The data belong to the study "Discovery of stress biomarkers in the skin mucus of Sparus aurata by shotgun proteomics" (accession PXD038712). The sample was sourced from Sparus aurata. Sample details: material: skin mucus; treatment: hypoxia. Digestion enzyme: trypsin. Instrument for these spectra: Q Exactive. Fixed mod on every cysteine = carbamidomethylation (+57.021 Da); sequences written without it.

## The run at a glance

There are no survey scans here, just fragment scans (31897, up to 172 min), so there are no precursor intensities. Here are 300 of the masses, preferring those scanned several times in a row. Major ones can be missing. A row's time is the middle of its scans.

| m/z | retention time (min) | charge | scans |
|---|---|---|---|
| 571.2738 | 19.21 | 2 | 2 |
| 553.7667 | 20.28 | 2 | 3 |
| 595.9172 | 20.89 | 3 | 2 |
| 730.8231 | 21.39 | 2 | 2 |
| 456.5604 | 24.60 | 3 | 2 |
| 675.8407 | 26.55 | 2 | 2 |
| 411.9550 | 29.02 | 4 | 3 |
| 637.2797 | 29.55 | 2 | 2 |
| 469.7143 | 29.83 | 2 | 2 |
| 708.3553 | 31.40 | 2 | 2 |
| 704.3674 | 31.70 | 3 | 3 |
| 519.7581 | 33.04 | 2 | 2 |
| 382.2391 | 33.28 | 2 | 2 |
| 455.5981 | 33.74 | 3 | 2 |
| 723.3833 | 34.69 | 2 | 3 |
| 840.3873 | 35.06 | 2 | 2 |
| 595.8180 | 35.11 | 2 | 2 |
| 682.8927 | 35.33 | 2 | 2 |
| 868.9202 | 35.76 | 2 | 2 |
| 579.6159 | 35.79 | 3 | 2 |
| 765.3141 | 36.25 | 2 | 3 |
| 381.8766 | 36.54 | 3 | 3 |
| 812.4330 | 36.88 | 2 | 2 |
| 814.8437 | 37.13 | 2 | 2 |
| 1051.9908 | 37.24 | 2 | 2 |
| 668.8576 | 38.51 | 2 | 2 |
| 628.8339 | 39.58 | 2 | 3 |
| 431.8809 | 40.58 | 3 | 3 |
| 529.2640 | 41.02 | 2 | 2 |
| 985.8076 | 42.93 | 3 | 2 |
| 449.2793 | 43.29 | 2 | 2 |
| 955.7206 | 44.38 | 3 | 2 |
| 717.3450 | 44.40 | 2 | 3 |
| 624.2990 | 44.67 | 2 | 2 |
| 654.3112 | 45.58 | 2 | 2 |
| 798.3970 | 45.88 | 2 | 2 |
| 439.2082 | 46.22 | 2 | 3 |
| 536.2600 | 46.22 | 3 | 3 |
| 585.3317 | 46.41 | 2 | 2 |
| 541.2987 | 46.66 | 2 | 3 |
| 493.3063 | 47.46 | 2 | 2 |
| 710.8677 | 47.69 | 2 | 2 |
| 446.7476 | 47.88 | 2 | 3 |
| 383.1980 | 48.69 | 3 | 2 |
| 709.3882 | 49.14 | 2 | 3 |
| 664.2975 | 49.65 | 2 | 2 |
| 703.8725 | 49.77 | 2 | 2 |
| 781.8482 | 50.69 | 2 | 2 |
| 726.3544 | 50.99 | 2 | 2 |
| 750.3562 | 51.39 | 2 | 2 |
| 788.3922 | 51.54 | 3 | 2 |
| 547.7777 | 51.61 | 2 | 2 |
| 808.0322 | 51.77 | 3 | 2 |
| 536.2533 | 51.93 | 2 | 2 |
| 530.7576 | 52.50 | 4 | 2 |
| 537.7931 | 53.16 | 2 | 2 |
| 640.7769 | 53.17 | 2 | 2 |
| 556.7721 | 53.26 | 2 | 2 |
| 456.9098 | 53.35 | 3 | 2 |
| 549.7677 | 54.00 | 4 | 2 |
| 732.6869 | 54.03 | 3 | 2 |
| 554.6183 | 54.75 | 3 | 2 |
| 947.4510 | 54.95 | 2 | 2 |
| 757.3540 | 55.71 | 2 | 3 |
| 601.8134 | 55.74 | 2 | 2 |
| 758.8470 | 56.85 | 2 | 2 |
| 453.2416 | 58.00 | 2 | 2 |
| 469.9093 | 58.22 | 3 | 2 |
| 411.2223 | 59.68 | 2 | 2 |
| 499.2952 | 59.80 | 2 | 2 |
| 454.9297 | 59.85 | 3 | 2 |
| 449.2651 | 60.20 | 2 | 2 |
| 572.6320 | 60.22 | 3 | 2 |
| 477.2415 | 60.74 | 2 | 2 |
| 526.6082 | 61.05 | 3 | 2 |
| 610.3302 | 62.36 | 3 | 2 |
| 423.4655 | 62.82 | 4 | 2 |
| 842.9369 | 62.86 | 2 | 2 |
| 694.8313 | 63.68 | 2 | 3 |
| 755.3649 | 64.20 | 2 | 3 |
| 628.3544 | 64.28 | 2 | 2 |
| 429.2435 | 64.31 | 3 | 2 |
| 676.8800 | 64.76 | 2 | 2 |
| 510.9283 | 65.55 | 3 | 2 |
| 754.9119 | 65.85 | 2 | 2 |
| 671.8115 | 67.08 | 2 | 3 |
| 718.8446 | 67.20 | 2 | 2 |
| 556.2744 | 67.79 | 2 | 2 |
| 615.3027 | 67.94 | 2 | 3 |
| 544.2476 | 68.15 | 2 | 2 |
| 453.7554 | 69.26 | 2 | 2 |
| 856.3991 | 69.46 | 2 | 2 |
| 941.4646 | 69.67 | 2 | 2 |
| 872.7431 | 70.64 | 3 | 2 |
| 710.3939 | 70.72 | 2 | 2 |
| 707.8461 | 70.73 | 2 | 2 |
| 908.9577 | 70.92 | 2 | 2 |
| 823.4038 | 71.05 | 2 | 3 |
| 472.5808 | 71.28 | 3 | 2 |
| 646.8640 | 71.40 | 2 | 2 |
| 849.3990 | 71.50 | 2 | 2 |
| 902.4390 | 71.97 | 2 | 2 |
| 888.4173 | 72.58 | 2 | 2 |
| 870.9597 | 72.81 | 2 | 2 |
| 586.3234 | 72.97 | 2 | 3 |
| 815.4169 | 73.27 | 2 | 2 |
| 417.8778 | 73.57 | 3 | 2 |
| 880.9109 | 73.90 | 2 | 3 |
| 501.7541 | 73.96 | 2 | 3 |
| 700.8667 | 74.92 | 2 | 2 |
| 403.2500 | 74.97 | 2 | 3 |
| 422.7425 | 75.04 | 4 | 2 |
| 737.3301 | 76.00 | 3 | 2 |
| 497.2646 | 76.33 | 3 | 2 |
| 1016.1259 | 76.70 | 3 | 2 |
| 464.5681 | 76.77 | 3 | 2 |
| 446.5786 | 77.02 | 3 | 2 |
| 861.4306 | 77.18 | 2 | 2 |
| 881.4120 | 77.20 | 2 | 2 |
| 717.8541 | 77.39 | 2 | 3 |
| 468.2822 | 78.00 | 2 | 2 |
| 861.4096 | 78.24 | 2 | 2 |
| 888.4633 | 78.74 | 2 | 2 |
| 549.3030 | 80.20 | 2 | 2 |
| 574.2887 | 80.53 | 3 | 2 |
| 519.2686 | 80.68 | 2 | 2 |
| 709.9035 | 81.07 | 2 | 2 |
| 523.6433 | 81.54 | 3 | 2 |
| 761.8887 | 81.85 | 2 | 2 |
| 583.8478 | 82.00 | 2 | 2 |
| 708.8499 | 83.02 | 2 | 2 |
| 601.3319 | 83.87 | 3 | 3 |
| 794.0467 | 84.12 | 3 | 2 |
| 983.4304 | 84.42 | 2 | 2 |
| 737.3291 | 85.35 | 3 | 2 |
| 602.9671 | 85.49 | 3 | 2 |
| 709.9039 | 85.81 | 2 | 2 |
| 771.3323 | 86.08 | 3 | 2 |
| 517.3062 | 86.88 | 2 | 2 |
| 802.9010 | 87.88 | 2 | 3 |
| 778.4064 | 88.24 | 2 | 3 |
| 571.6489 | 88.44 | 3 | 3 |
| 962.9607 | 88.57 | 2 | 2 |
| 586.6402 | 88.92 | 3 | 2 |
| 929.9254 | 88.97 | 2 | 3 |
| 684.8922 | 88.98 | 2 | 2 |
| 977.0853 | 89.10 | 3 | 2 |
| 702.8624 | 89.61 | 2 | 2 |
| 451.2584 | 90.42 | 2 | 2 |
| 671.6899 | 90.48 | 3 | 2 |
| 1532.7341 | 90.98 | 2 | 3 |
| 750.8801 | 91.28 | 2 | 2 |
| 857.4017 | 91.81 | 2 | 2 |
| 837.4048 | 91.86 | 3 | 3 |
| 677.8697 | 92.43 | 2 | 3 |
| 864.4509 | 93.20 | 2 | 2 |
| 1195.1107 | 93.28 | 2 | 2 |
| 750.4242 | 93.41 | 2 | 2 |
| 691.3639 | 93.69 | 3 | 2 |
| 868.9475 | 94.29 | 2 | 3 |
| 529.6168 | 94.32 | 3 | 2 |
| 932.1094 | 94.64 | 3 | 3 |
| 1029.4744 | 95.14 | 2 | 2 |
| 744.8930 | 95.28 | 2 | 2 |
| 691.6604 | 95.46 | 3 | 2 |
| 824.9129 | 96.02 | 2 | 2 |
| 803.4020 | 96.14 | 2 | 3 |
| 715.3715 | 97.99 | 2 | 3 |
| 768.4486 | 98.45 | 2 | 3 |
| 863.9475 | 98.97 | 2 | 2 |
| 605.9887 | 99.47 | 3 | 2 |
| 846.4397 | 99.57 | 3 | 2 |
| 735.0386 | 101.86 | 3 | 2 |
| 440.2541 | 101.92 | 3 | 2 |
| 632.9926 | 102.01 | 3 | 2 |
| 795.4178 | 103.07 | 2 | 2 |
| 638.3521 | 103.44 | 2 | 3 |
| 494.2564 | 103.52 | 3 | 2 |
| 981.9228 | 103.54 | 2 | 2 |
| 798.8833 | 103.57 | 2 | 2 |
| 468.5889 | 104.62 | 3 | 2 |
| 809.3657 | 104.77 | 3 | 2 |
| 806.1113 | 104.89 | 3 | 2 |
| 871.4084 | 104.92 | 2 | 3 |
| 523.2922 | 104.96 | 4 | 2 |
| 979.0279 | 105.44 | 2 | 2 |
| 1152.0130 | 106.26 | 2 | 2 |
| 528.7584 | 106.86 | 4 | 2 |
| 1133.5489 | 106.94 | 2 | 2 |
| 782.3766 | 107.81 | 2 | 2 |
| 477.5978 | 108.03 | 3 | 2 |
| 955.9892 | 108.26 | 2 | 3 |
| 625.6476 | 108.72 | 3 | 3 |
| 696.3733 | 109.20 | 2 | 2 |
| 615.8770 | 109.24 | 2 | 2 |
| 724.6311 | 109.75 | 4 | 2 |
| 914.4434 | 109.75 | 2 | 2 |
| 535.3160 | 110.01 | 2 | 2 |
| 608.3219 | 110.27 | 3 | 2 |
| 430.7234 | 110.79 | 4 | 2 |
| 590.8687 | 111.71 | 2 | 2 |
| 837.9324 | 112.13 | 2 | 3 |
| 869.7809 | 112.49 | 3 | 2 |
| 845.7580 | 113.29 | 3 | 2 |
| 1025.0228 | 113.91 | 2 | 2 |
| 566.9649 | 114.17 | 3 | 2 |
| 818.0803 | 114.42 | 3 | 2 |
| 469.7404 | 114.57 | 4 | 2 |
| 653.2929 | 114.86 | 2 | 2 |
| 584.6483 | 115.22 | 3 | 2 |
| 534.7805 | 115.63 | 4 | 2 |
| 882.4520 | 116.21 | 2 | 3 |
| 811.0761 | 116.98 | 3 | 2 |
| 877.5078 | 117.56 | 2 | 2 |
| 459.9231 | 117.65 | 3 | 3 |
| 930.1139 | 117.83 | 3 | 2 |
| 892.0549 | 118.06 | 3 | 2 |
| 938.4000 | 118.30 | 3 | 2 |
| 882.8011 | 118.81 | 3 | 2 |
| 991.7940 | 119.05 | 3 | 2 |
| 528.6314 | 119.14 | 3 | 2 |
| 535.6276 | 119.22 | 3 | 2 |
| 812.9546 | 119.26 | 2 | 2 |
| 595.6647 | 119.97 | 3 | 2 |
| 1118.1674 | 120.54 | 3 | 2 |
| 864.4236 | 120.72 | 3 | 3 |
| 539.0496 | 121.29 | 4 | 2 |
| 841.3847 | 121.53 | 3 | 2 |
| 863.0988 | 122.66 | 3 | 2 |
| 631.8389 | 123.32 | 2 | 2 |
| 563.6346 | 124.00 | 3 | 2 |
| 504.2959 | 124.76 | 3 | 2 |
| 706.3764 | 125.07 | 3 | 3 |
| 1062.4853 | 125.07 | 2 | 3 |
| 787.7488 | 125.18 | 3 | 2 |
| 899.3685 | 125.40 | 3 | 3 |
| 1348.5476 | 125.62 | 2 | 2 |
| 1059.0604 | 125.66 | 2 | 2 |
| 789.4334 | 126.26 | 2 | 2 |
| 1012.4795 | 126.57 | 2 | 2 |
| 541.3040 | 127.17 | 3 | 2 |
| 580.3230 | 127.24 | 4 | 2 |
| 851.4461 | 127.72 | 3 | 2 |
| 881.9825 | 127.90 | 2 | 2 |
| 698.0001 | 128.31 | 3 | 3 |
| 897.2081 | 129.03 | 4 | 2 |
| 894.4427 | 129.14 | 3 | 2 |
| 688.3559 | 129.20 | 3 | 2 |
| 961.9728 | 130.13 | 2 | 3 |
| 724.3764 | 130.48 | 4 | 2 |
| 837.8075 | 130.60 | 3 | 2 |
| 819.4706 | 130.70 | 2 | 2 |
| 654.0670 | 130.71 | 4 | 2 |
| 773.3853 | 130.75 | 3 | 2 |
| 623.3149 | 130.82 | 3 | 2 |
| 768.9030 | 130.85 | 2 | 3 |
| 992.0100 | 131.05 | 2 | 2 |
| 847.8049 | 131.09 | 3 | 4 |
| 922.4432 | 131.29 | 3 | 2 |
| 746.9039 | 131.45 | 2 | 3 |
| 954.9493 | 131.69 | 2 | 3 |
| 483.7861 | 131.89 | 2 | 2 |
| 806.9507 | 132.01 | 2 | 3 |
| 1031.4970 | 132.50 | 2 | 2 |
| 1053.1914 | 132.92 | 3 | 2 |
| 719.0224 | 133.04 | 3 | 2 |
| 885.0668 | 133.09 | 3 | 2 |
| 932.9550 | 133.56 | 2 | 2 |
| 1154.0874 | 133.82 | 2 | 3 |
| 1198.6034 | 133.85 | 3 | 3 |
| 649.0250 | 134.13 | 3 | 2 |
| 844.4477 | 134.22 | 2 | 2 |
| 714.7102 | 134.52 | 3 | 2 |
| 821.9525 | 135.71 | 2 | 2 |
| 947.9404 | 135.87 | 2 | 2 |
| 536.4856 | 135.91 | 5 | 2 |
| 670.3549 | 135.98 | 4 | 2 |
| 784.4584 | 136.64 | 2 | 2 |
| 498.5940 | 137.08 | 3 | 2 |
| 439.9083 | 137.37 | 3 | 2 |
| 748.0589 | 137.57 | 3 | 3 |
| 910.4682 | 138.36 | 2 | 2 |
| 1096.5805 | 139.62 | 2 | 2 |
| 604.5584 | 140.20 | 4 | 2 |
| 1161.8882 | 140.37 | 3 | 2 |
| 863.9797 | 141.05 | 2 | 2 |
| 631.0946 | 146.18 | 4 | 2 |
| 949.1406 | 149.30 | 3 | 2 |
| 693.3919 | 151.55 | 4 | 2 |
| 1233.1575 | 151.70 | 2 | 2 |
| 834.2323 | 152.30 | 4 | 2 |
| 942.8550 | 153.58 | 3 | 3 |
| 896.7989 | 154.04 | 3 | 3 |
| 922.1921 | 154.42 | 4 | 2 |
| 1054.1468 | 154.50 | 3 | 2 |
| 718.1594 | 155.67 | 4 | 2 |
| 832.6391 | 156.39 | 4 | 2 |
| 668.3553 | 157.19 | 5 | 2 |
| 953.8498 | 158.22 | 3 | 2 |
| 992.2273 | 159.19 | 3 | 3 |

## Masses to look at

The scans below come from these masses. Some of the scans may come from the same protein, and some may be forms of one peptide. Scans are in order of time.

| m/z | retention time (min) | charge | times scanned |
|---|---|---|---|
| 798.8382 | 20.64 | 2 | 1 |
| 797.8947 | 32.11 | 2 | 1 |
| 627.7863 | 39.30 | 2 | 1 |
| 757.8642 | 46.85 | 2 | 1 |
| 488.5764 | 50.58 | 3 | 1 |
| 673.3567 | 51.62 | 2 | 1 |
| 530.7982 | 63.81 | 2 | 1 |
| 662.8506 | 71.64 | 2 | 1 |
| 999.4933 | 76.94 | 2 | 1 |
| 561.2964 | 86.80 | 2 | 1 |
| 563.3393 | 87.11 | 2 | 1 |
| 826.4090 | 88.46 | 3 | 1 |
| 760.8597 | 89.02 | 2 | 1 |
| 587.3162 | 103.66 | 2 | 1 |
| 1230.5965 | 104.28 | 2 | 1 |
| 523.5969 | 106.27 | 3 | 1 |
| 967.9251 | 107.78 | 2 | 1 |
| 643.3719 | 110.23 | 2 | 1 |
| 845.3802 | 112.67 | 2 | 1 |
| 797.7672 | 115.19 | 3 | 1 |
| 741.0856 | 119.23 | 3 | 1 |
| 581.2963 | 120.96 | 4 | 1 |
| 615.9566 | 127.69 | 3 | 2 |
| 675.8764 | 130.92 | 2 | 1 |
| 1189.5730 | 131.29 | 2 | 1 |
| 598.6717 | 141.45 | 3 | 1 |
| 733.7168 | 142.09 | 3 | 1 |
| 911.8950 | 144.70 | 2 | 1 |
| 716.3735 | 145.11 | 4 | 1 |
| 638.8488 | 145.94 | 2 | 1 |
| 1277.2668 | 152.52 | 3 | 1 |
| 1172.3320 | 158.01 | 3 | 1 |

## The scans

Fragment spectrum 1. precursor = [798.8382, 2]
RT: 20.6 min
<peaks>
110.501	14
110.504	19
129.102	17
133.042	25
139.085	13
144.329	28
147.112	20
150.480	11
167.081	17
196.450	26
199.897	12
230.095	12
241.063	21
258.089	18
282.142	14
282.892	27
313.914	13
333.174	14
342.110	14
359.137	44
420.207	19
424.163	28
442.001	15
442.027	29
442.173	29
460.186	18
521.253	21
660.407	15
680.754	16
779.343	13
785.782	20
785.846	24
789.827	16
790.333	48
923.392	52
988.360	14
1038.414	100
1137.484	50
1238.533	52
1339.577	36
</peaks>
Explained peaks: {"129.102": "y1-H2O", "133.042": "a1", "147.112": "y1", "230.095": "a2", "258.089": "b2", "333.174": "y3", "359.137": "b3", "420.207": "y4", "442.173": "b4-H2O", "460.186": "b4", "521.253": "y5", "779.343": "y7", "789.827": "prec-H2O²⁺", "923.392": "y9", "1038.414": "y10", "1137.484": "y11", "1238.533": "y12", "1339.577": "y13"}
What it could be: {"CPTTVDGSEETSGEK": "99%"}
Source protein: Thiamine-triphosphatase (THTPA, A0A671VGA7)

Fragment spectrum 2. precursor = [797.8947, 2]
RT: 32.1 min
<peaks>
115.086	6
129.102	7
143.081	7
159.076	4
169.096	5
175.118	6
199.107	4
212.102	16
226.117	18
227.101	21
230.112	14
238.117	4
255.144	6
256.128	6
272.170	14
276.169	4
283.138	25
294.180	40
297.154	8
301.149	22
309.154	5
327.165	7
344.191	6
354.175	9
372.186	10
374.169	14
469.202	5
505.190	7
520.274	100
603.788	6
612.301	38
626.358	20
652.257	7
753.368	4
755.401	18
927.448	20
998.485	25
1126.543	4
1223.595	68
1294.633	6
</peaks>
Explained peaks: none made
What it could be: unidentified

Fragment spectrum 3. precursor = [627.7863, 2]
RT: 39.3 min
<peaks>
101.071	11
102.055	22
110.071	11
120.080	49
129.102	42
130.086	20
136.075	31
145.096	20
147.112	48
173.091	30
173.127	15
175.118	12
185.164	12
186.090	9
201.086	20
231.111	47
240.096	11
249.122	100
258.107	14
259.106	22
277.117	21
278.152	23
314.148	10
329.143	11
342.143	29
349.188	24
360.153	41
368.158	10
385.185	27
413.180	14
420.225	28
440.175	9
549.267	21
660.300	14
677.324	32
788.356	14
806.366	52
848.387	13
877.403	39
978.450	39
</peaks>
Explained peaks: {"101.071": "Imm-Q", "102.055": "a1", "120.080": "Imm-F", "129.102": "y1-H2O", "130.086": "y1-NH3", "145.096": "TA-CO internal", "147.112": "y1", "173.091": "TA internal", "201.086": "AE internal", "240.096": "EQ-H2O internal", "249.122": "a2", "258.107": "EQ internal", "259.106": "b2-H2O", "277.117": "b2", "278.152": "y2", "329.143": "AEQ internal", "349.188": "y3", "360.153": "b3-H2O", "420.225": "y4", "549.267": "y5", "660.300": "y6-NH3", "677.324": "y6", "788.356": "y7-H2O", "806.366": "y7", "877.403": "y8", "978.450": "y9"}
What it could be: {"EFTAEQEAAMK": "99%"}
Source protein: Methylcrotonoyl-CoA carboxylase beta chain, mitochondrial (MCCC2, A0A671XJV2)

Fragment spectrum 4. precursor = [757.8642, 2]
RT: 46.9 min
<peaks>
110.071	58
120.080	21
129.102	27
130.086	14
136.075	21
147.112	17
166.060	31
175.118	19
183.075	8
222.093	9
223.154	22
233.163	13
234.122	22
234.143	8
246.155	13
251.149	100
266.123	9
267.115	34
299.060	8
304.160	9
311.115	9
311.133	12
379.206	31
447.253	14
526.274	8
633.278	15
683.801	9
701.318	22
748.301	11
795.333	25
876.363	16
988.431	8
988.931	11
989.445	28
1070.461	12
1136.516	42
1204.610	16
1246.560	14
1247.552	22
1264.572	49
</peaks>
Explained peaks: {"110.071": "Imm-H", "120.080": "Imm-F", "175.118": "y1", "223.154": "a2", "246.155": "y2", "251.149": "b2", "266.123": "HQ internal", "379.206": "b3", "526.274": "b4", "633.278": "y5", "701.318": "y11²⁺", "748.301": "y6", "876.363": "y7", "989.445": "y8", "1136.516": "y9", "1246.560": "y10-H2O", "1247.552": "y10-NH3", "1264.572": "y10"}
What it could be: {"LHQFLQDEEEAR": "99%"}
Source protein: Tripartite motif containing 35-13 (A0A671XWG1)

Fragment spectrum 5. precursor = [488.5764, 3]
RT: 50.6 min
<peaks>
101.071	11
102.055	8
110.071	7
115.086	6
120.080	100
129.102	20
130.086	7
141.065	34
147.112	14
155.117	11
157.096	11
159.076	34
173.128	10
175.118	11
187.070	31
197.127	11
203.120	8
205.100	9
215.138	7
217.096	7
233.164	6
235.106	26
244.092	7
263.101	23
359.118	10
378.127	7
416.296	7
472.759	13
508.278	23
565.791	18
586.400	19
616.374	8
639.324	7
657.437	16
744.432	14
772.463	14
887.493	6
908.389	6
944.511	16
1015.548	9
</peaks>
Explained peaks: {"120.080": "Imm-F", "129.102": "y1-H2O", "130.086": "y1-NH3", "147.112": "y1", "159.076": "a2", "187.070": "b2", "235.106": "DF-CO internal", "244.092": "DAG internal", "263.101": "DF internal", "359.118": "DAGD internal", "378.127": "DFD internal", "416.296": "y3", "472.759": "y9²⁺", "508.278": "y10²⁺", "565.791": "y11²⁺", "586.400": "y5", "639.324": "y12²⁺", "657.437": "y6", "772.463": "y7", "887.493": "y8", "944.511": "y9", "1015.548": "y10"}
What it could be: {"ADFDAGDDAVALRK": "99%"}
Source protein: Annexin (ANXA3, A0A671XHX9)

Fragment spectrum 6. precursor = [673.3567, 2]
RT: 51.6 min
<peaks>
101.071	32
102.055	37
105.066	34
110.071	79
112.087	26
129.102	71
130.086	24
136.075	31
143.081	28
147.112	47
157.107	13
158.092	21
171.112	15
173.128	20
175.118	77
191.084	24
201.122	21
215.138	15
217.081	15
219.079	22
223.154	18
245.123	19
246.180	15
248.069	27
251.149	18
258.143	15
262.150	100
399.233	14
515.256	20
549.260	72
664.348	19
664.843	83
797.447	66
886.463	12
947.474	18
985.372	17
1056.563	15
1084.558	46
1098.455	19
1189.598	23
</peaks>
Explained peaks: {"102.055": "Imm-E", "112.087": "Imm-R-NH3", "157.107": "y1-H2O", "158.092": "y1-NH3", "171.112": "LG internal", "175.118": "y1", "217.081": "ES internal", "245.123": "y2-NH3", "262.150": "y2", "399.233": "b3", "549.260": "y5", "664.348": "prec-H2O²⁺", "664.843": "prec-NH3²⁺", "797.447": "b7", "947.474": "y9", "1056.563": "a10", "1084.558": "b10", "1189.598": "y11"}
What it could be: {"RLELLGDSAESR": "90%"}
Source protein: Eukaryotic translation elongation factor 1 epsilon 1 (EEF1E1, A0A671VQ13)

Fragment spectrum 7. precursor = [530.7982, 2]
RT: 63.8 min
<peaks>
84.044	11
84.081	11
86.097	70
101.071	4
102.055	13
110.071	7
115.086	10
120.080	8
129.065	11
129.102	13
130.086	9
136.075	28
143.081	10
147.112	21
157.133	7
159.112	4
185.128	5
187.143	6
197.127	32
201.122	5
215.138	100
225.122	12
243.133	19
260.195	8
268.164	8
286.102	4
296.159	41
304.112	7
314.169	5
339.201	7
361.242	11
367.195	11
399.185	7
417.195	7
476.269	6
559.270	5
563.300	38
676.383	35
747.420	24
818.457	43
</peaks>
Explained peaks: {"84.044": "Imm-E-H2O", "84.081": "Imm-K-NH3", "86.097": "Imm-L/I", "102.055": "a1", "115.086": "AA-CO internal", "129.102": "y1-H2O", "130.086": "y1-NH3", "143.081": "AA internal", "147.112": "y1", "157.133": "IA-CO internal", "185.128": "IA internal", "201.122": "LS internal", "215.138": "a2", "225.122": "b2-H2O", "243.133": "b2", "260.195": "y2", "286.102": "SDT-H2O internal", "296.159": "b3-H2O", "304.112": "SDT internal", "314.169": "b3", "361.242": "y3", "367.195": "b4-H2O", "417.195": "LSDT internal", "476.269": "y4", "563.300": "y5", "676.383": "y6", "747.420": "y7", "818.457": "y8"}
What it could be: {"EIAALSDTIK": "99%"}
Source protein: Tripartite motif containing 35-13 (A0A671XWG1)

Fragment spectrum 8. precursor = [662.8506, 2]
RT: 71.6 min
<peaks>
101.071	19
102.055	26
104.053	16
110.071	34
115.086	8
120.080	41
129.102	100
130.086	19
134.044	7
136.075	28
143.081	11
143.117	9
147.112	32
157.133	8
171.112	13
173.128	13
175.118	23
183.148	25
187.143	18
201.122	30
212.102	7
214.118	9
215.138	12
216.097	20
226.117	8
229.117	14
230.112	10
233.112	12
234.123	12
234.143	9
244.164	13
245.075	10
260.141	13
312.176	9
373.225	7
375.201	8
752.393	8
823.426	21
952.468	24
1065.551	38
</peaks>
Explained peaks: {"102.055": "Imm-E", "104.053": "Imm-M", "136.075": "Imm-Y", "175.118": "y1", "260.141": "b2", "312.176": "y5²⁺", "373.225": "b3", "752.393": "y6", "823.426": "y7", "952.468": "y8", "1065.551": "y9"}
What it could be: {"MKLEAEIATYR": "99%"}
Source protein: Keratin 18a, tandem duplicate 1 (LOC115585319, A0A671U6B7) (or a close relative)

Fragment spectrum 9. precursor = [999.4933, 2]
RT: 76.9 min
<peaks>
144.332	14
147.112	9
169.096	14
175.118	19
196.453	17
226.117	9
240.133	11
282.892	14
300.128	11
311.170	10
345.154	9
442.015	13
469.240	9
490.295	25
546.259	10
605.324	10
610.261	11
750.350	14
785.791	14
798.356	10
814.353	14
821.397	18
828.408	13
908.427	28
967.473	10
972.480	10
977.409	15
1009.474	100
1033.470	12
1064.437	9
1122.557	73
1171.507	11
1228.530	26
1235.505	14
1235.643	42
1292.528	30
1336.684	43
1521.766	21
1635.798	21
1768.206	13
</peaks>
Explained peaks: {"175.118": "y1", "300.128": "QNG internal", "345.154": "b3-H2O", "490.295": "y4", "605.324": "y5", "821.397": "y7", "908.427": "y8", "972.480": "b9-NH3", "1009.474": "y9", "1122.557": "y10", "1235.643": "y11", "1336.684": "y12", "1521.766": "y14", "1635.798": "y15"}
What it could be: {"FSQNGQTLITSSEDTTIR": "99%"}
Source protein: Apoptotic peptidase activating factor 1 (APAF1, A0A671VVD9)

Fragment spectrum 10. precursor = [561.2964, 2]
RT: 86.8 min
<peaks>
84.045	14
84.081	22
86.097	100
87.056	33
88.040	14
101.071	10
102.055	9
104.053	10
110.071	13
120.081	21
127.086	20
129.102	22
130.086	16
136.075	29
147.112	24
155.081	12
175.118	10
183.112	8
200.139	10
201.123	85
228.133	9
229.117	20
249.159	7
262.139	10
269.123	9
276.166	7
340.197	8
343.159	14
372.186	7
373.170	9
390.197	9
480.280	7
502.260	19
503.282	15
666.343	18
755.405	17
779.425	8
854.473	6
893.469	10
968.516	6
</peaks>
Explained peaks: {"84.045": "Imm-Q-NH3", "84.081": "Imm-K-NH3", "86.097": "Imm-L/I", "87.056": "Imm-N", "88.040": "a1", "101.071": "Imm-Q", "129.102": "y1-H2O", "130.086": "y1-NH3", "136.075": "Imm-Y", "147.112": "y1", "200.139": "LN-CO internal", "201.123": "a2", "228.133": "LN internal", "229.117": "b2", "262.139": "y2", "343.159": "b3", "372.186": "y3-H2O", "373.170": "y3-NH3", "390.197": "y3", "503.282": "y4", "666.343": "y5", "779.425": "y6", "893.469": "y7"}
What it could be: {"DLNLYLQDK": "99%"}
Source protein: Eukaryotic translation elongation factor 1 epsilon 1 (EEF1E1, A0A671VQ13)

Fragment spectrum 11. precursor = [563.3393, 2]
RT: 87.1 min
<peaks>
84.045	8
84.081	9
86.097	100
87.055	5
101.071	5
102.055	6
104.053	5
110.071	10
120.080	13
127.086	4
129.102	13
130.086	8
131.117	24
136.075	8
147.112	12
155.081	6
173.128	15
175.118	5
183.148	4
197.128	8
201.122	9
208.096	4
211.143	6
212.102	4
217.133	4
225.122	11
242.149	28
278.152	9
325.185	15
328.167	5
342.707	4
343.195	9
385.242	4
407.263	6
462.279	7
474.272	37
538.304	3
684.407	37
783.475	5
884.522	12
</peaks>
Explained peaks: {"84.045": "Imm-Q-NH3", "84.081": "Imm-K-NH3", "86.097": "Imm-L/I", "101.071": "Imm-Q", "104.053": "Imm-M", "129.102": "y1-H2O", "130.086": "y1-NH3", "147.112": "y1", "173.128": "TV-CO internal", "183.148": "PL-CO internal", "197.128": "VP internal", "201.122": "TV internal", "211.143": "PL internal", "225.122": "b2-NH3", "242.149": "b2", "278.152": "y2", "325.185": "b3-H2O", "328.167": "PVM internal", "342.707": "y6²⁺", "343.195": "b3", "407.263": "VPLP internal", "474.272": "y4", "538.304": "PLPVM internal", "684.407": "y6", "783.475": "y7", "884.522": "y8"}
What it could be: {"LQTVPLPVMK": "99%"}
Source protein: Regucalcin (RGN, A0A671YSJ5)

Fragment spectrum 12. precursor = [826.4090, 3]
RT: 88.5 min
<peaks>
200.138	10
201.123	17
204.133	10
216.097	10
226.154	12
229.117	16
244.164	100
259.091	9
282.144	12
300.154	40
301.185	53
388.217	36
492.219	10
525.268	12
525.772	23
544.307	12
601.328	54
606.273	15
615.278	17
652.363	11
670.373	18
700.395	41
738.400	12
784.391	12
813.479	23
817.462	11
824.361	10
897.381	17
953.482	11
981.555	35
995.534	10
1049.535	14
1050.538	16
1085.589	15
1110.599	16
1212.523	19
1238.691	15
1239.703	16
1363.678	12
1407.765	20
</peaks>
Explained peaks: {"201.123": "SL internal", "204.133": "y2", "216.097": "SQ internal", "229.117": "LD internal", "301.185": "y3", "388.217": "y4", "492.219": "b9-H2O²⁺", "544.307": "y6", "601.328": "y7", "606.273": "b11-H2O²⁺", "615.278": "b11²⁺", "700.395": "y8", "813.479": "y9", "897.381": "b8-NH3", "1085.589": "y12", "1212.523": "b11-NH3", "1363.678": "y14"}
What it could be: {"QGTFHSQQSLDYGSQLVGGVSPGK": "90%"}
Source protein: Succinate--CoA ligase [ADP/GDP-forming] subunit alpha, mitochondrial (SUCLG1, A0A671X1X7)

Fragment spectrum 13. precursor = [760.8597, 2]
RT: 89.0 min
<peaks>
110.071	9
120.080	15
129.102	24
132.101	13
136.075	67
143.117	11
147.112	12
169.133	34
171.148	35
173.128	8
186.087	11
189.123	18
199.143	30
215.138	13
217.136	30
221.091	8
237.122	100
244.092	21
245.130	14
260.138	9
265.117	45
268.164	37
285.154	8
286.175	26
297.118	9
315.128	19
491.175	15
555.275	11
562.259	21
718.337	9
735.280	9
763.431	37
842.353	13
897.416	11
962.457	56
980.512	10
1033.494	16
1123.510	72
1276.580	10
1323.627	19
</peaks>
Explained peaks: {"120.080": "Imm-F", "129.102": "y1-H2O", "136.075": "Imm-Y", "147.112": "y1", "217.136": "a2", "245.130": "b2", "297.118": "NEA-H2O internal", "315.128": "NEA internal", "555.275": "y5", "718.337": "y6", "962.457": "y8", "1033.494": "y9", "1276.580": "y11"}
What it could be: {"LMNEAPFYSAYSK": "99%"}
Source protein: Signal transducing adaptor molecule (SH3 domain and ITAM motif) 2 (STAM2, A0A671X2G9)
Another precursor seems to contribute: VVSLPEYSEELEK/2 at m/z 761.39, with b2 199.143, b3 286.175, y7 897.416, y9 1123.510, y11 1323.627

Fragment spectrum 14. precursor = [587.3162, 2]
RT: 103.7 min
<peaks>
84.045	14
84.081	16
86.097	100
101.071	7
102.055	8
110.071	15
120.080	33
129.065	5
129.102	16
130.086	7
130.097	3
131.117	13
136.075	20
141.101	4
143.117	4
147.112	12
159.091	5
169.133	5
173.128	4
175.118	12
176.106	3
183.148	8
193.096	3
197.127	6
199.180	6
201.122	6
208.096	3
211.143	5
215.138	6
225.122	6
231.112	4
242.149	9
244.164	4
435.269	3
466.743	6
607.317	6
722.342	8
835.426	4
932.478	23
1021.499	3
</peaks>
Explained peaks: {"84.045": "Imm-Q-NH3", "86.097": "Imm-L/I", "101.071": "Imm-Q", "120.080": "Imm-F", "175.118": "y1", "183.148": "PL-CO internal", "211.143": "PL internal", "225.122": "b2-NH3", "242.149": "b2", "435.269": "y3", "466.743": "y8²⁺", "607.317": "y5", "722.342": "y6", "835.426": "y7", "932.478": "y8"}
What it could be: {"LQPLDGDIFR": "99%"}
Source protein: Regucalcin (RGN, A0A671YSJ5)

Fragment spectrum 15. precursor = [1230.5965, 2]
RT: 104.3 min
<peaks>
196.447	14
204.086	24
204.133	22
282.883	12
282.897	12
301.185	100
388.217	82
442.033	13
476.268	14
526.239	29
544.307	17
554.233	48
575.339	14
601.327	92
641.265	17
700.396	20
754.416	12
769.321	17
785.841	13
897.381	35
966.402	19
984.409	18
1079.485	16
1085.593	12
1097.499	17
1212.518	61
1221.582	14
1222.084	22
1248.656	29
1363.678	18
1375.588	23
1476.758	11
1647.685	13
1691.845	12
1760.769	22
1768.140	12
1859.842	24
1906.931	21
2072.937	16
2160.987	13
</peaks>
Against scan 12, this peptide measures about 17.03 Da lighter. Recurring here: that scan's y2, y3, y4, y6, y7, y8, y12 and y14.
Explained peaks: {"204.133": "y2", "301.185": "y3", "388.217": "y4", "526.239": "a5", "544.307": "y6", "554.233": "b5", "601.327": "y7", "641.265": "b6", "700.396": "y8", "769.321": "b7", "897.381": "b8", "966.402": "b9-H2O", "984.409": "b9", "1079.485": "b10-H2O", "1085.593": "y12", "1097.499": "b10", "1212.518": "b11", "1221.582": "prec-H2O²⁺", "1222.084": "prec-NH3²⁺", "1248.656": "y13", "1363.678": "y14", "1375.588": "b12", "1476.758": "y15", "1647.685": "b15", "1691.845": "y17", "1760.769": "b16", "1859.842": "b17", "1906.931": "y19", "2072.937": "b20"}
What it could be: {"(pyro)-QGTFHSQQSLDYGSQLVGGVSPGK": "99%"}
Source protein: Succinate--CoA ligase [ADP/GDP-forming] subunit alpha, mitochondrial (SUCLG1, A0A671X1X7)

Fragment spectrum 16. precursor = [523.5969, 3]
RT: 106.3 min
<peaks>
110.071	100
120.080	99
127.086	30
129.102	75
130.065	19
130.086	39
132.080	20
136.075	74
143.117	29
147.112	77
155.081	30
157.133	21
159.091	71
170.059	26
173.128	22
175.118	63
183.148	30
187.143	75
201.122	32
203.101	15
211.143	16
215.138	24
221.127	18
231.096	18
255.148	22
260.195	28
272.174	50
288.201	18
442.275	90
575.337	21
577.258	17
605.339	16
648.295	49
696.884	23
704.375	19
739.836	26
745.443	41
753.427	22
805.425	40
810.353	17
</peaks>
Explained peaks: {"110.071": "Imm-H", "120.080": "Imm-F", "136.075": "Imm-Y", "159.091": "Imm-W", "175.118": "y1", "288.201": "y2", "442.275": "y4", "605.339": "y5", "810.353": "b6-NH3"}
What it could be: {"WFDHIQHYPGIR": "90%"}
Source protein: Eukaryotic translation elongation factor 1 epsilon 1 (EEF1E1, A0A671VQ13)
Another precursor seems to contribute: KAFDDAITELDSIK/3 at m/z 522.61, with y1 147.112, y2 260.195, y5 575.337, b5 577.258, b6 648.295, y7 805.425

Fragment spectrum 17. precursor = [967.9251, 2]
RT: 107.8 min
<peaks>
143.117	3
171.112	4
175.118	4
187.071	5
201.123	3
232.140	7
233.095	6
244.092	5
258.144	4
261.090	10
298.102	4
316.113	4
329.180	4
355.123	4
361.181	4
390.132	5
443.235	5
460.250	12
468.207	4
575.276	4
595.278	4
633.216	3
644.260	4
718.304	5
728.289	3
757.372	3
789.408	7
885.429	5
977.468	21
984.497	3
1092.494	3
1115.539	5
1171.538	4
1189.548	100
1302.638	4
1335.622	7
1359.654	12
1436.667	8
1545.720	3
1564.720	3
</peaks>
Explained peaks: {"143.117": "GL-CO internal", "171.112": "GL internal", "175.118": "y1", "187.071": "EG internal", "232.140": "y2", "233.095": "a2", "244.092": "GEG internal", "261.090": "b2", "298.102": "EEG-H2O internal", "316.113": "EEG internal", "361.181": "y3", "390.132": "b3", "460.250": "y4", "575.276": "y5", "595.278": "y11²⁺", "633.216": "b6", "728.289": "b7-H2O", "789.408": "y7", "977.468": "y9", "1092.494": "y10", "1171.538": "y11-H2O", "1189.548": "y11", "1302.638": "y12", "1359.654": "y13", "1545.720": "y15"}
What it could be: {"MEEGEGLPDGMTLDVEGR": "99%"}
Source protein: Regucalcin (RGN, A0A671YSJ5)

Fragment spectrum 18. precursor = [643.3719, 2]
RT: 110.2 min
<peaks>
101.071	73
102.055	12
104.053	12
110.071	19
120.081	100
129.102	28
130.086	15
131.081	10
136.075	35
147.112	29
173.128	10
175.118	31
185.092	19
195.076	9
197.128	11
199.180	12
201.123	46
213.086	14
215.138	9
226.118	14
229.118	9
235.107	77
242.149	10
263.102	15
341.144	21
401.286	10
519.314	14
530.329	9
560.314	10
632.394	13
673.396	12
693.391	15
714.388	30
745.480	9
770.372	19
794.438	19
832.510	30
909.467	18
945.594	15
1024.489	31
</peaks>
Explained peaks: {"101.071": "Imm-Q", "129.102": "y1-H2O", "130.086": "y1-NH3", "147.112": "y1", "185.092": "a2", "195.076": "b2-H2O", "213.086": "b2", "341.144": "b3", "519.314": "y5", "632.394": "y6", "745.480": "y7", "832.510": "y8", "945.594": "y9"}
What it could be: {"DPQLSLISATIK": "99%"}
Source protein: Signal transducing adaptor molecule (SH3 domain and ITAM motif) 2 (STAM2, A0A671X2G9)
Another precursor seems to contribute: DFDDTYELIR/2 at m/z 643.80, with y1 175.118, b2 263.102, y3 401.286, y4 530.329, y5 693.391, y6 794.438, y7 909.467, y8 1024.489

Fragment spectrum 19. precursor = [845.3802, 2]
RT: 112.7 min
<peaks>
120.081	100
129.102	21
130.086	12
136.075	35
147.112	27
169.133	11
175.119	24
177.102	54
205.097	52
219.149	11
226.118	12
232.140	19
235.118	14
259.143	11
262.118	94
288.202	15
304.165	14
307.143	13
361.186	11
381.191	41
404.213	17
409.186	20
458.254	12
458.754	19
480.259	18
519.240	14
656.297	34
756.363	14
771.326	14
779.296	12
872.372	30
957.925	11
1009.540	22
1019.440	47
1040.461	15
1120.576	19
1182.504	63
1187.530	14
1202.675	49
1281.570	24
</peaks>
Explained peaks: {"120.081": "Imm-F", "129.102": "y1-H2O", "130.086": "y1-NH3", "136.075": "Imm-Y", "147.112": "y1", "177.102": "a2", "205.097": "b2", "262.118": "b3", "304.165": "GFV internal", "381.191": "a4", "404.213": "y4", "409.186": "b4", "519.240": "y5", "656.297": "y6", "771.326": "y7", "872.372": "y8", "1019.440": "y9", "1182.504": "y10", "1281.570": "y11"}
What it could be: {"GFGFVYFTDHDAADK": "99%"}
Source protein: Heterogeneous nuclear ribonucleoprotein A0 (HNRNPA0, A0A671YDI5)

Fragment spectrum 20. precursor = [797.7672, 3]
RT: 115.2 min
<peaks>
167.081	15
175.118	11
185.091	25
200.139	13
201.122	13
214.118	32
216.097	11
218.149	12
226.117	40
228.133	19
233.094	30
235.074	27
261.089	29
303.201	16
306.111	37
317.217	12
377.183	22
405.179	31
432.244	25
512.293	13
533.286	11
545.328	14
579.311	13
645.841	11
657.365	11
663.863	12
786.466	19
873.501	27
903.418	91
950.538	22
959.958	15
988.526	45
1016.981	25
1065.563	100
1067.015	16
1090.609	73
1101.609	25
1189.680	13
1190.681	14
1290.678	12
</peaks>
Explained peaks: {"200.139": "a2", "201.122": "y2-NH3", "216.097": "SGA internal", "218.149": "y2", "226.117": "PQ internal", "228.133": "b2", "317.217": "y3", "432.244": "y4", "512.293": "b4", "533.286": "b9²⁺", "545.328": "y5", "645.841": "b11²⁺", "663.863": "y13²⁺", "786.466": "y8", "873.501": "y9", "950.538": "b8", "988.526": "y10", "1065.563": "b9", "1101.609": "y11", "1290.678": "b11"}
What it could be: {"VQQRPLLDDPQLDSGALIDVAK": "99%"}
Source protein: Tripartite motif containing 35-13 (A0A671XWG1)

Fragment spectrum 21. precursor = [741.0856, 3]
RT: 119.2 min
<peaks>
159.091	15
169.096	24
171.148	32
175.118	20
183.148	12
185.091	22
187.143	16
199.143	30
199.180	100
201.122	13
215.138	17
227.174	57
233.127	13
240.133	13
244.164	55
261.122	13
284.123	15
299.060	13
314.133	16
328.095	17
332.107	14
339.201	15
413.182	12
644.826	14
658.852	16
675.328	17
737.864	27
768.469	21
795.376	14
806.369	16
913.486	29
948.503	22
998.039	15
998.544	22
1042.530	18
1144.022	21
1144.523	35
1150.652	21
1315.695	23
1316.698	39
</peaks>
Explained peaks: {"199.180": "a2", "227.174": "b2", "244.164": "y2", "332.107": "SED internal", "948.503": "y17²⁺", "998.039": "y18²⁺", "998.544": "y18²⁺ isotope", "1150.652": "y10"}
What it could be: {"LIVSEDLTTVTHVQTLNLPK": "60%"}
Source protein: Tripartite motif containing 35-13 (A0A671XWG1), if the peptide is right

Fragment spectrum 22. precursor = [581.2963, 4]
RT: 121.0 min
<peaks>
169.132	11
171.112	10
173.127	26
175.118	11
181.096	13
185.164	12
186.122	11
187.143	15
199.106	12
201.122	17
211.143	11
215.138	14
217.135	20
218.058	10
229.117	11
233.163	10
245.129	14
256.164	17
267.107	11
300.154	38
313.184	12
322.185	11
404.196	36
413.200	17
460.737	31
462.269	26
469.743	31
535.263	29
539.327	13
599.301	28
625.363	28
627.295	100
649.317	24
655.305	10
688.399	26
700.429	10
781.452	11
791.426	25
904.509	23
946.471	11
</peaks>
Explained peaks: {"171.112": "PT-CO internal", "181.096": "PT-H2O internal", "187.143": "TL-CO internal", "199.106": "PT internal", "201.122": "ID-CO internal", "215.138": "TL internal", "217.135": "LM-CO internal", "229.117": "ID internal", "245.129": "LM internal", "267.107": "HE internal", "313.184": "y5²⁺", "404.196": "b7-H2O²⁺", "413.200": "b7²⁺", "460.737": "b8-H2O²⁺", "469.743": "b8²⁺", "535.263": "b9²⁺", "599.301": "a5", "625.363": "y5", "627.295": "b5", "649.317": "b11²⁺", "781.452": "y7"}
What it could be: {"GREFHPTLMIDENGVHELVK isolated at M+1": "90%"}
Source protein: UDP-N-acetylhexosamine pyrophosphorylase (UAP1, A0A671W0J6)

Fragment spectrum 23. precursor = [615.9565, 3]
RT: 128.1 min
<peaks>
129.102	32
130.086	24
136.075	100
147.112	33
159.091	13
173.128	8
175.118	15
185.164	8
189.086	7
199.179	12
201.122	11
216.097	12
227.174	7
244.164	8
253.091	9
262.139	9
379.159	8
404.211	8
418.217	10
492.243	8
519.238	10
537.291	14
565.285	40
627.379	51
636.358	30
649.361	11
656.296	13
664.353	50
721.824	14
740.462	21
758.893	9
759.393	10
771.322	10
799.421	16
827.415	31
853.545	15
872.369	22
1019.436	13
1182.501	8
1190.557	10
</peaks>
Against scan 19, the neutral mass is about 156.10 Da heavier. Recurring here: that scan's y1, y4, y5, y6, y7, y8, y9 and y10. Shifted by that mass: scan 19's b3 to 418.217 (b4 here), b4 to 565.285 (b5 here).
Explained peaks: {"129.102": "y1-H2O", "130.086": "y1-NH3", "136.075": "Imm-Y", "147.112": "y1", "253.091": "DH internal", "262.139": "y2", "404.211": "y4", "418.217": "b4", "519.238": "y5", "537.291": "a5", "565.285": "b5", "636.358": "a6", "656.296": "y6", "664.353": "b6", "721.824": "b12²⁺", "771.322": "y7", "799.421": "a7", "827.415": "b7", "872.369": "y8", "1019.436": "y9", "1182.501": "y10", "1190.557": "b10"}
What it could be: {"RGFGFVYFTDHDAADK": "99%"}
Source protein: Heterogeneous nuclear ribonucleoprotein A0 (HNRNPA0, A0A671YDI5)

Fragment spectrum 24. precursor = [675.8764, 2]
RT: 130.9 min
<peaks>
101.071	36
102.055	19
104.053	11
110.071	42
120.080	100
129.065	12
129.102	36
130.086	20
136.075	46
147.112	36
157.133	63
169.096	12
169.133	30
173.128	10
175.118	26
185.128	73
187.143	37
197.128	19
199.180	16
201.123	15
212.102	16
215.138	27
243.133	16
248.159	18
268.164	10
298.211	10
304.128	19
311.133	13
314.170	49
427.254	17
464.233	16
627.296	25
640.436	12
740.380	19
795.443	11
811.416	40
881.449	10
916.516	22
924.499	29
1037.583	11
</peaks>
Explained peaks: {"102.055": "Imm-E", "129.102": "y1-H2O", "130.086": "y1-NH3", "136.075": "Imm-Y", "147.112": "y1", "157.133": "a2", "185.128": "b2", "215.138": "LE-CO internal", "243.133": "LE internal", "248.159": "y2", "298.211": "ILA internal", "314.170": "b3", "427.254": "b4", "464.233": "y4", "627.296": "y5", "740.380": "y6", "811.416": "y7", "924.499": "y8", "1037.583": "y9"}
What it could be: {"ALEILALYTDTK": "99%"}
Source protein: Apoptotic peptidase activating factor 1 (APAF1, A0A671VVD9)

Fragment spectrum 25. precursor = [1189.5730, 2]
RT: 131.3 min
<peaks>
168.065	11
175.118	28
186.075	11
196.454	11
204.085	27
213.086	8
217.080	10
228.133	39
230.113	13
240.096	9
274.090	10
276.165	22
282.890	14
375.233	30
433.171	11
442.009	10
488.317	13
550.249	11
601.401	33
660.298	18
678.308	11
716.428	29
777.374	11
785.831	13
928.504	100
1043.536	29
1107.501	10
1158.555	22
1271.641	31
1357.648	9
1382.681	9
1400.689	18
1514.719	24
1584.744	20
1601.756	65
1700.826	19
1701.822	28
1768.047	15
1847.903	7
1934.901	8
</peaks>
Explained peaks: {"175.118": "y1", "213.086": "DP internal", "217.080": "TD internal", "228.133": "b2", "230.113": "QT internal", "276.165": "y2", "375.233": "y3", "488.317": "y4", "601.401": "y5", "660.298": "b6-H2O", "678.308": "b6", "716.428": "y6", "777.374": "b7", "928.504": "y8", "1043.536": "y9", "1107.501": "b10", "1158.555": "y10", "1271.641": "y11", "1382.681": "y12-H2O", "1400.689": "y12", "1514.719": "y13", "1584.744": "y14-NH3", "1601.756": "y14", "1700.826": "y15", "1701.822": "y15 isotope", "1847.903": "y16"}
What it could be: {"VQTDSFVSNELDDPDDLIVTR": "99%"}
Source protein: Translation initiation factor eIF2B subunit delta (EIF2B4, A0A671V5J2)

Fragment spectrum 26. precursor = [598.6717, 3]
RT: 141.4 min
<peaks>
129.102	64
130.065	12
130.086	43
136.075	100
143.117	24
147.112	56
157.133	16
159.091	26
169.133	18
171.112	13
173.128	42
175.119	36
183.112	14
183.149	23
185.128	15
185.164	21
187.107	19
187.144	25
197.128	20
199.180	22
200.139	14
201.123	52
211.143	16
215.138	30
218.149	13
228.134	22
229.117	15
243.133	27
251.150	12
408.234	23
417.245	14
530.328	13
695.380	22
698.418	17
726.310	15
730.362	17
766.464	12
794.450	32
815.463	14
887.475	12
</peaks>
Explained peaks: {"129.102": "y1-H2O", "130.086": "y1-NH3", "143.117": "a2", "147.112": "y1", "171.112": "b2", "417.245": "y4", "530.328": "y5", "695.380": "b7", "794.450": "b8", "887.475": "y8"}
What it could be: {"GLERPAAVLEEVLAAQK": "85%"}
Source protein: Mirror-image polydactyly 1 (mipol1, A0A671WH26)

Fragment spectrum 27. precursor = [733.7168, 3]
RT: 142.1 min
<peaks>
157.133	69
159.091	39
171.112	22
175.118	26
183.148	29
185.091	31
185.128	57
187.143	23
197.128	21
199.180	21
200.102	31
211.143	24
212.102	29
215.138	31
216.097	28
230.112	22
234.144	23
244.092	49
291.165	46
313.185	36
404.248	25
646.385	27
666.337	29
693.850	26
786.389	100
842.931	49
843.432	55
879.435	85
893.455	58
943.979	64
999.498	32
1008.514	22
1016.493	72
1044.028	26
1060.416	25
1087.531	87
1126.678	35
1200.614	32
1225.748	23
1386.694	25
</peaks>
Explained peaks: {"157.133": "a2", "159.091": "Imm-W", "171.112": "LG internal", "185.128": "b2", "187.143": "TL-CO internal", "197.128": "TL-H2O internal", "200.102": "AQ internal", "212.102": "QT-H2O internal", "215.138": "TL internal", "230.112": "QT internal", "234.144": "y2", "291.165": "y3", "313.185": "b3", "404.248": "y4", "693.850": "y12²⁺", "786.389": "y14²⁺", "842.931": "y15²⁺", "843.432": "y15²⁺ isotope", "879.435": "y8", "893.455": "y16²⁺", "943.979": "y17²⁺", "999.498": "y18-NH3²⁺", "1016.493": "y9", "1087.531": "y10", "1200.614": "y11", "1386.694": "y12"}
What it could be: {"IAQTTLGQWIAHFPACLGSK": "99%"}
Source protein: Mannose-6-phosphate isomerase (MPI, A0A671X7M3)

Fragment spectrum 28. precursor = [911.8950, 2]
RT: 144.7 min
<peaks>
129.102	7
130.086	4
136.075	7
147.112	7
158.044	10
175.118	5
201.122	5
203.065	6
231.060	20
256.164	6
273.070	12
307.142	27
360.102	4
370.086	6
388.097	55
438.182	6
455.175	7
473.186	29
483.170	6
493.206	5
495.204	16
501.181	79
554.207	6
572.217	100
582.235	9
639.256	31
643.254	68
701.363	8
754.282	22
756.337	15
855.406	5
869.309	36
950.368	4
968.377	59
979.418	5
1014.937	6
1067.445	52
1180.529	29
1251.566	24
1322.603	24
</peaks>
Explained peaks: none made
What it could be: no confident match

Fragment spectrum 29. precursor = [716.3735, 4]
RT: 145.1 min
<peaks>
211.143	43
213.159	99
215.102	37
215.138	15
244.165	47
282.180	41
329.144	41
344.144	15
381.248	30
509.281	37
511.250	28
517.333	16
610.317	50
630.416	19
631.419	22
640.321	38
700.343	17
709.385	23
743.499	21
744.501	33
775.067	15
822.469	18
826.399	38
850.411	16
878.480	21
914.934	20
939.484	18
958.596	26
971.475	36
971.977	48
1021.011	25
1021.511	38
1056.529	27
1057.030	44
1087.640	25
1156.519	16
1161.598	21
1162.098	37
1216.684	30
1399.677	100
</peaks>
Explained peaks: {"211.143": "PL internal", "213.159": "b2", "244.165": "y2", "282.180": "PLA internal", "329.144": "VGGD internal", "381.248": "PLAV internal", "509.281": "y5", "640.321": "y6", "700.343": "y12²⁺", "822.469": "b9", "826.399": "y7", "850.411": "y15²⁺", "914.934": "y16²⁺", "939.484": "y8", "971.475": "y17²⁺", "971.977": "y17²⁺ isotope", "1021.011": "y18²⁺", "1021.511": "y18²⁺ isotope", "1056.529": "y19²⁺", "1057.030": "y19²⁺ isotope", "1161.598": "y21²⁺", "1162.098": "y21²⁺ isotope", "1399.677": "y12"}
What it could be: {"LVVGGDPLAVIEDGKPYAELWMGAHPK": "99%"}
Source protein: Mannose-6-phosphate isomerase (MPI, A0A671X7M3)

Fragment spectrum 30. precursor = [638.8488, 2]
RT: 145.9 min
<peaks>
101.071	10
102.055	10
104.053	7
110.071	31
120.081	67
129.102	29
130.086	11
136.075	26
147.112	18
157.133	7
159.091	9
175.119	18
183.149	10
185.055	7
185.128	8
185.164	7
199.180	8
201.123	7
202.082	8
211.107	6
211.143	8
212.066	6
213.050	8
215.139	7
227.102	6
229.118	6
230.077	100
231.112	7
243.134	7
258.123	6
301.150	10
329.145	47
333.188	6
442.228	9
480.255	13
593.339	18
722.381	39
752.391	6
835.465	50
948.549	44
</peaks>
Explained peaks: {"102.055": "Imm-E", "120.081": "Imm-F", "175.119": "y1", "202.082": "a2", "212.066": "b2-H2O", "213.050": "b2-NH3", "215.139": "IE-CO internal", "230.077": "b2", "243.134": "IE internal", "301.150": "a3", "329.145": "b3", "333.188": "y3", "442.228": "b4", "480.255": "y4", "593.339": "y5", "722.381": "y6", "835.465": "y7", "948.549": "y8"}
What it could be: {"DNVLIEIFASR": "99%"}
Source protein: Annexin (ANXA3, A0A671XHX9)

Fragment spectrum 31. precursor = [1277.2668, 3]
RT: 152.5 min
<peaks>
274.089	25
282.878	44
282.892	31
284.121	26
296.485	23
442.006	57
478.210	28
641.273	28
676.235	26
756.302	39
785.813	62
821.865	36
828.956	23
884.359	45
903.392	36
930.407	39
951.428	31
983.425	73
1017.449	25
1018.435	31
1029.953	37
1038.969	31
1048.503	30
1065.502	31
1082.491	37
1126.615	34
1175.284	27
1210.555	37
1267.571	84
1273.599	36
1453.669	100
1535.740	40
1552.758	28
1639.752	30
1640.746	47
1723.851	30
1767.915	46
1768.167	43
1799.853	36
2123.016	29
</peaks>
Explained peaks: none made
What it could be: unknown

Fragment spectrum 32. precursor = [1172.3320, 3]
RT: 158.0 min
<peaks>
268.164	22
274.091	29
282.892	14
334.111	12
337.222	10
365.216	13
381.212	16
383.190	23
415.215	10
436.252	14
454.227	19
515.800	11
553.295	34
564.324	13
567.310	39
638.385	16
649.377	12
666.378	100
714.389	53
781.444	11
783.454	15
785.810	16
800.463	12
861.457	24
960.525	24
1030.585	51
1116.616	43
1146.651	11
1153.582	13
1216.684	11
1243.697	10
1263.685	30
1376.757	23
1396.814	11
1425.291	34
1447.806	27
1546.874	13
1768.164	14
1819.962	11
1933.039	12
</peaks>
Explained peaks: {"268.164": "IPG internal", "365.216": "IPGP internal", "381.212": "y3", "383.190": "PVGE internal", "415.215": "SVID internal", "454.227": "PVGEA internal", "553.295": "b6", "567.310": "PVGEAI internal", "638.385": "a7", "666.378": "b7", "714.389": "y6", "861.457": "y7", "960.525": "y8", "1030.585": "b11", "1116.616": "y10", "1263.685": "y11", "1376.757": "y12", "1396.814": "b15", "1425.291": "y28²⁺", "1447.806": "y13", "1546.874": "y14", "1819.962": "y17", "1933.039": "y18"}
What it could be: {"VPVGEAIPGPLPLGVSVIDASVALFGVVFPHVSFK": "90%"}
Source protein: HEAT repeat-containing protein 5B (HEATR5B, A0A671VDE9)

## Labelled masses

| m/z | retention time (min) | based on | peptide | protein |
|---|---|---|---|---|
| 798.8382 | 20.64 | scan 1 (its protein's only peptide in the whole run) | CPTTVDGSEETSGEK | THTPA (rests on one peptide) |
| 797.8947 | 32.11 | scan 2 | not assigned | - |
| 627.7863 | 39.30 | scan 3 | EFTAEQEAAMK | MCCC2 |
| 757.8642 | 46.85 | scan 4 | LHQFLQDEEEAR | Tripartite motif containing 35-13 (A0A671XWG1) |
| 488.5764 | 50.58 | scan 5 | ADFDAGDDAVALRK | ANXA3 |
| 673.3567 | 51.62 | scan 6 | RLELLGDSAESR | EEF1E1 |
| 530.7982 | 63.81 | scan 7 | EIAALSDTIK | Tripartite motif containing 35-13 (A0A671XWG1) |
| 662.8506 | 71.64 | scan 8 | MKLEAEIATYR | Keratin 18a, tandem duplicate 1 (A0A671U6B7) (or a close relative) |
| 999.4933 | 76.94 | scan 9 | FSQNGQTLITSSEDTTIR | APAF1 |
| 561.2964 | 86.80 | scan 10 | DLNLYLQDK | EEF1E1 |
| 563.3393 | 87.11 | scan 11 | LQTVPLPVMK | RGN |
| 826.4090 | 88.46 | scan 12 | QGTFHSQQSLDYGSQLVGGVSPGK | SUCLG1 |
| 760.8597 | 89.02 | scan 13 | LMNEAPFYSAYSK | STAM2 |
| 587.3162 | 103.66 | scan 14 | LQPLDGDIFR | RGN |
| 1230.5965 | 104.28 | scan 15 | (pyro)-QGTFHSQQSLDYGSQLVGGVSPGK | SUCLG1 |
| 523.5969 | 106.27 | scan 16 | WFDHIQHYPGIR | EEF1E1 |
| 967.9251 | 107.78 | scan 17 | MEEGEGLPDGMTLDVEGR | RGN |
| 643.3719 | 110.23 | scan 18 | DPQLSLISATIK | STAM2 |
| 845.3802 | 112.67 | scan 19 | GFGFVYFTDHDAADK | HNRNPA0 |
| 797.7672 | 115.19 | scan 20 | VQQRPLLDDPQLDSGALIDVAK | Tripartite motif containing 35-13 (A0A671XWG1) |
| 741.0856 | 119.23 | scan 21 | LIVSEDLTTVTHVQTLNLPK (uncertain) | Tripartite motif containing 35-13 (A0A671XWG1), if the peptide is right |
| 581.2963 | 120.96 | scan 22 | GREFHPTLMIDENGVHELVK isolated at M+1 | UAP1 |
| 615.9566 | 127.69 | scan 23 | RGFGFVYFTDHDAADK | HNRNPA0 |
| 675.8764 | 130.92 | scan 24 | ALEILALYTDTK | APAF1 |
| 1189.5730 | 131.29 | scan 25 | VQTDSFVSNELDDPDDLIVTR | EIF2B4 |
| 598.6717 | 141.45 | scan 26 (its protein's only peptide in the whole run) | GLERPAAVLEEVLAAQK | mipol1 (rests on one peptide) |
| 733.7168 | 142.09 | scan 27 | IAQTTLGQWIAHFPACLGSK | MPI |
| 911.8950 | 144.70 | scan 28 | not assigned | - |
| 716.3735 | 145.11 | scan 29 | LVVGGDPLAVIEDGKPYAELWMGAHPK | MPI |
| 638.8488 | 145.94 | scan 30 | DNVLIEIFASR | ANXA3 |
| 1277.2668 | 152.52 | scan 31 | not assigned | - |
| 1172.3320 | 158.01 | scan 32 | VPVGEAIPGPLPLGVSVIDASVALFGVVFPHVSFK | HEATR5B |

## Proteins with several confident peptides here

- Scans 4, 7 and 20: 3 peptides of Tripartite motif containing 35-13 (A0A671XWG1). These scans cover residues 179-190, 215-224 and 248-269 of its 473 residues. Scan 21 may belong here too.
- Scans 5 and 30: 2 peptides of Annexin (ANXA3, A0A671XHX9). These scans cover residues 45-58 and 139-149 of its 352 residues.
- Scans 6, 10 and 16: 3 peptides of Eukaryotic translation elongation factor 1 epsilon 1 (EEF1E1, A0A671VQ13). These scans cover residues 56-67, 95-103 and 143-154 of its 173 residues.
- Scans 9 and 24: 2 peptides of Apoptotic peptidase activating factor 1 (APAF1, A0A671VVD9). These scans cover residues 295-306 and 957-974 of its 1195 residues.
- Scans 11, 14 and 17: 3 peptides of Regucalcin (RGN, A0A671YSJ5). These scans cover residues 198-215, 237-246 and 276-285 of its 301 residues.
- Scans 13 and 18: 2 peptides of Signal transducing adaptor molecule (SH3 domain and ITAM motif) 2 (STAM2, A0A671X2G9). These scans cover residues 122-133 and 366-378 of its 511 residues.
- Scans 19 and 23: 2 peptides of Heterogeneous nuclear ribonucleoprotein A0 (HNRNPA0, A0A671YDI5). These scans cover residues 138-153 of its 194 residues.
- Scans 27 and 29: 2 peptides of Mannose-6-phosphate isomerase (MPI, A0A671X7M3). These scans cover residues 30-56 and 66-85 of its 422 residues.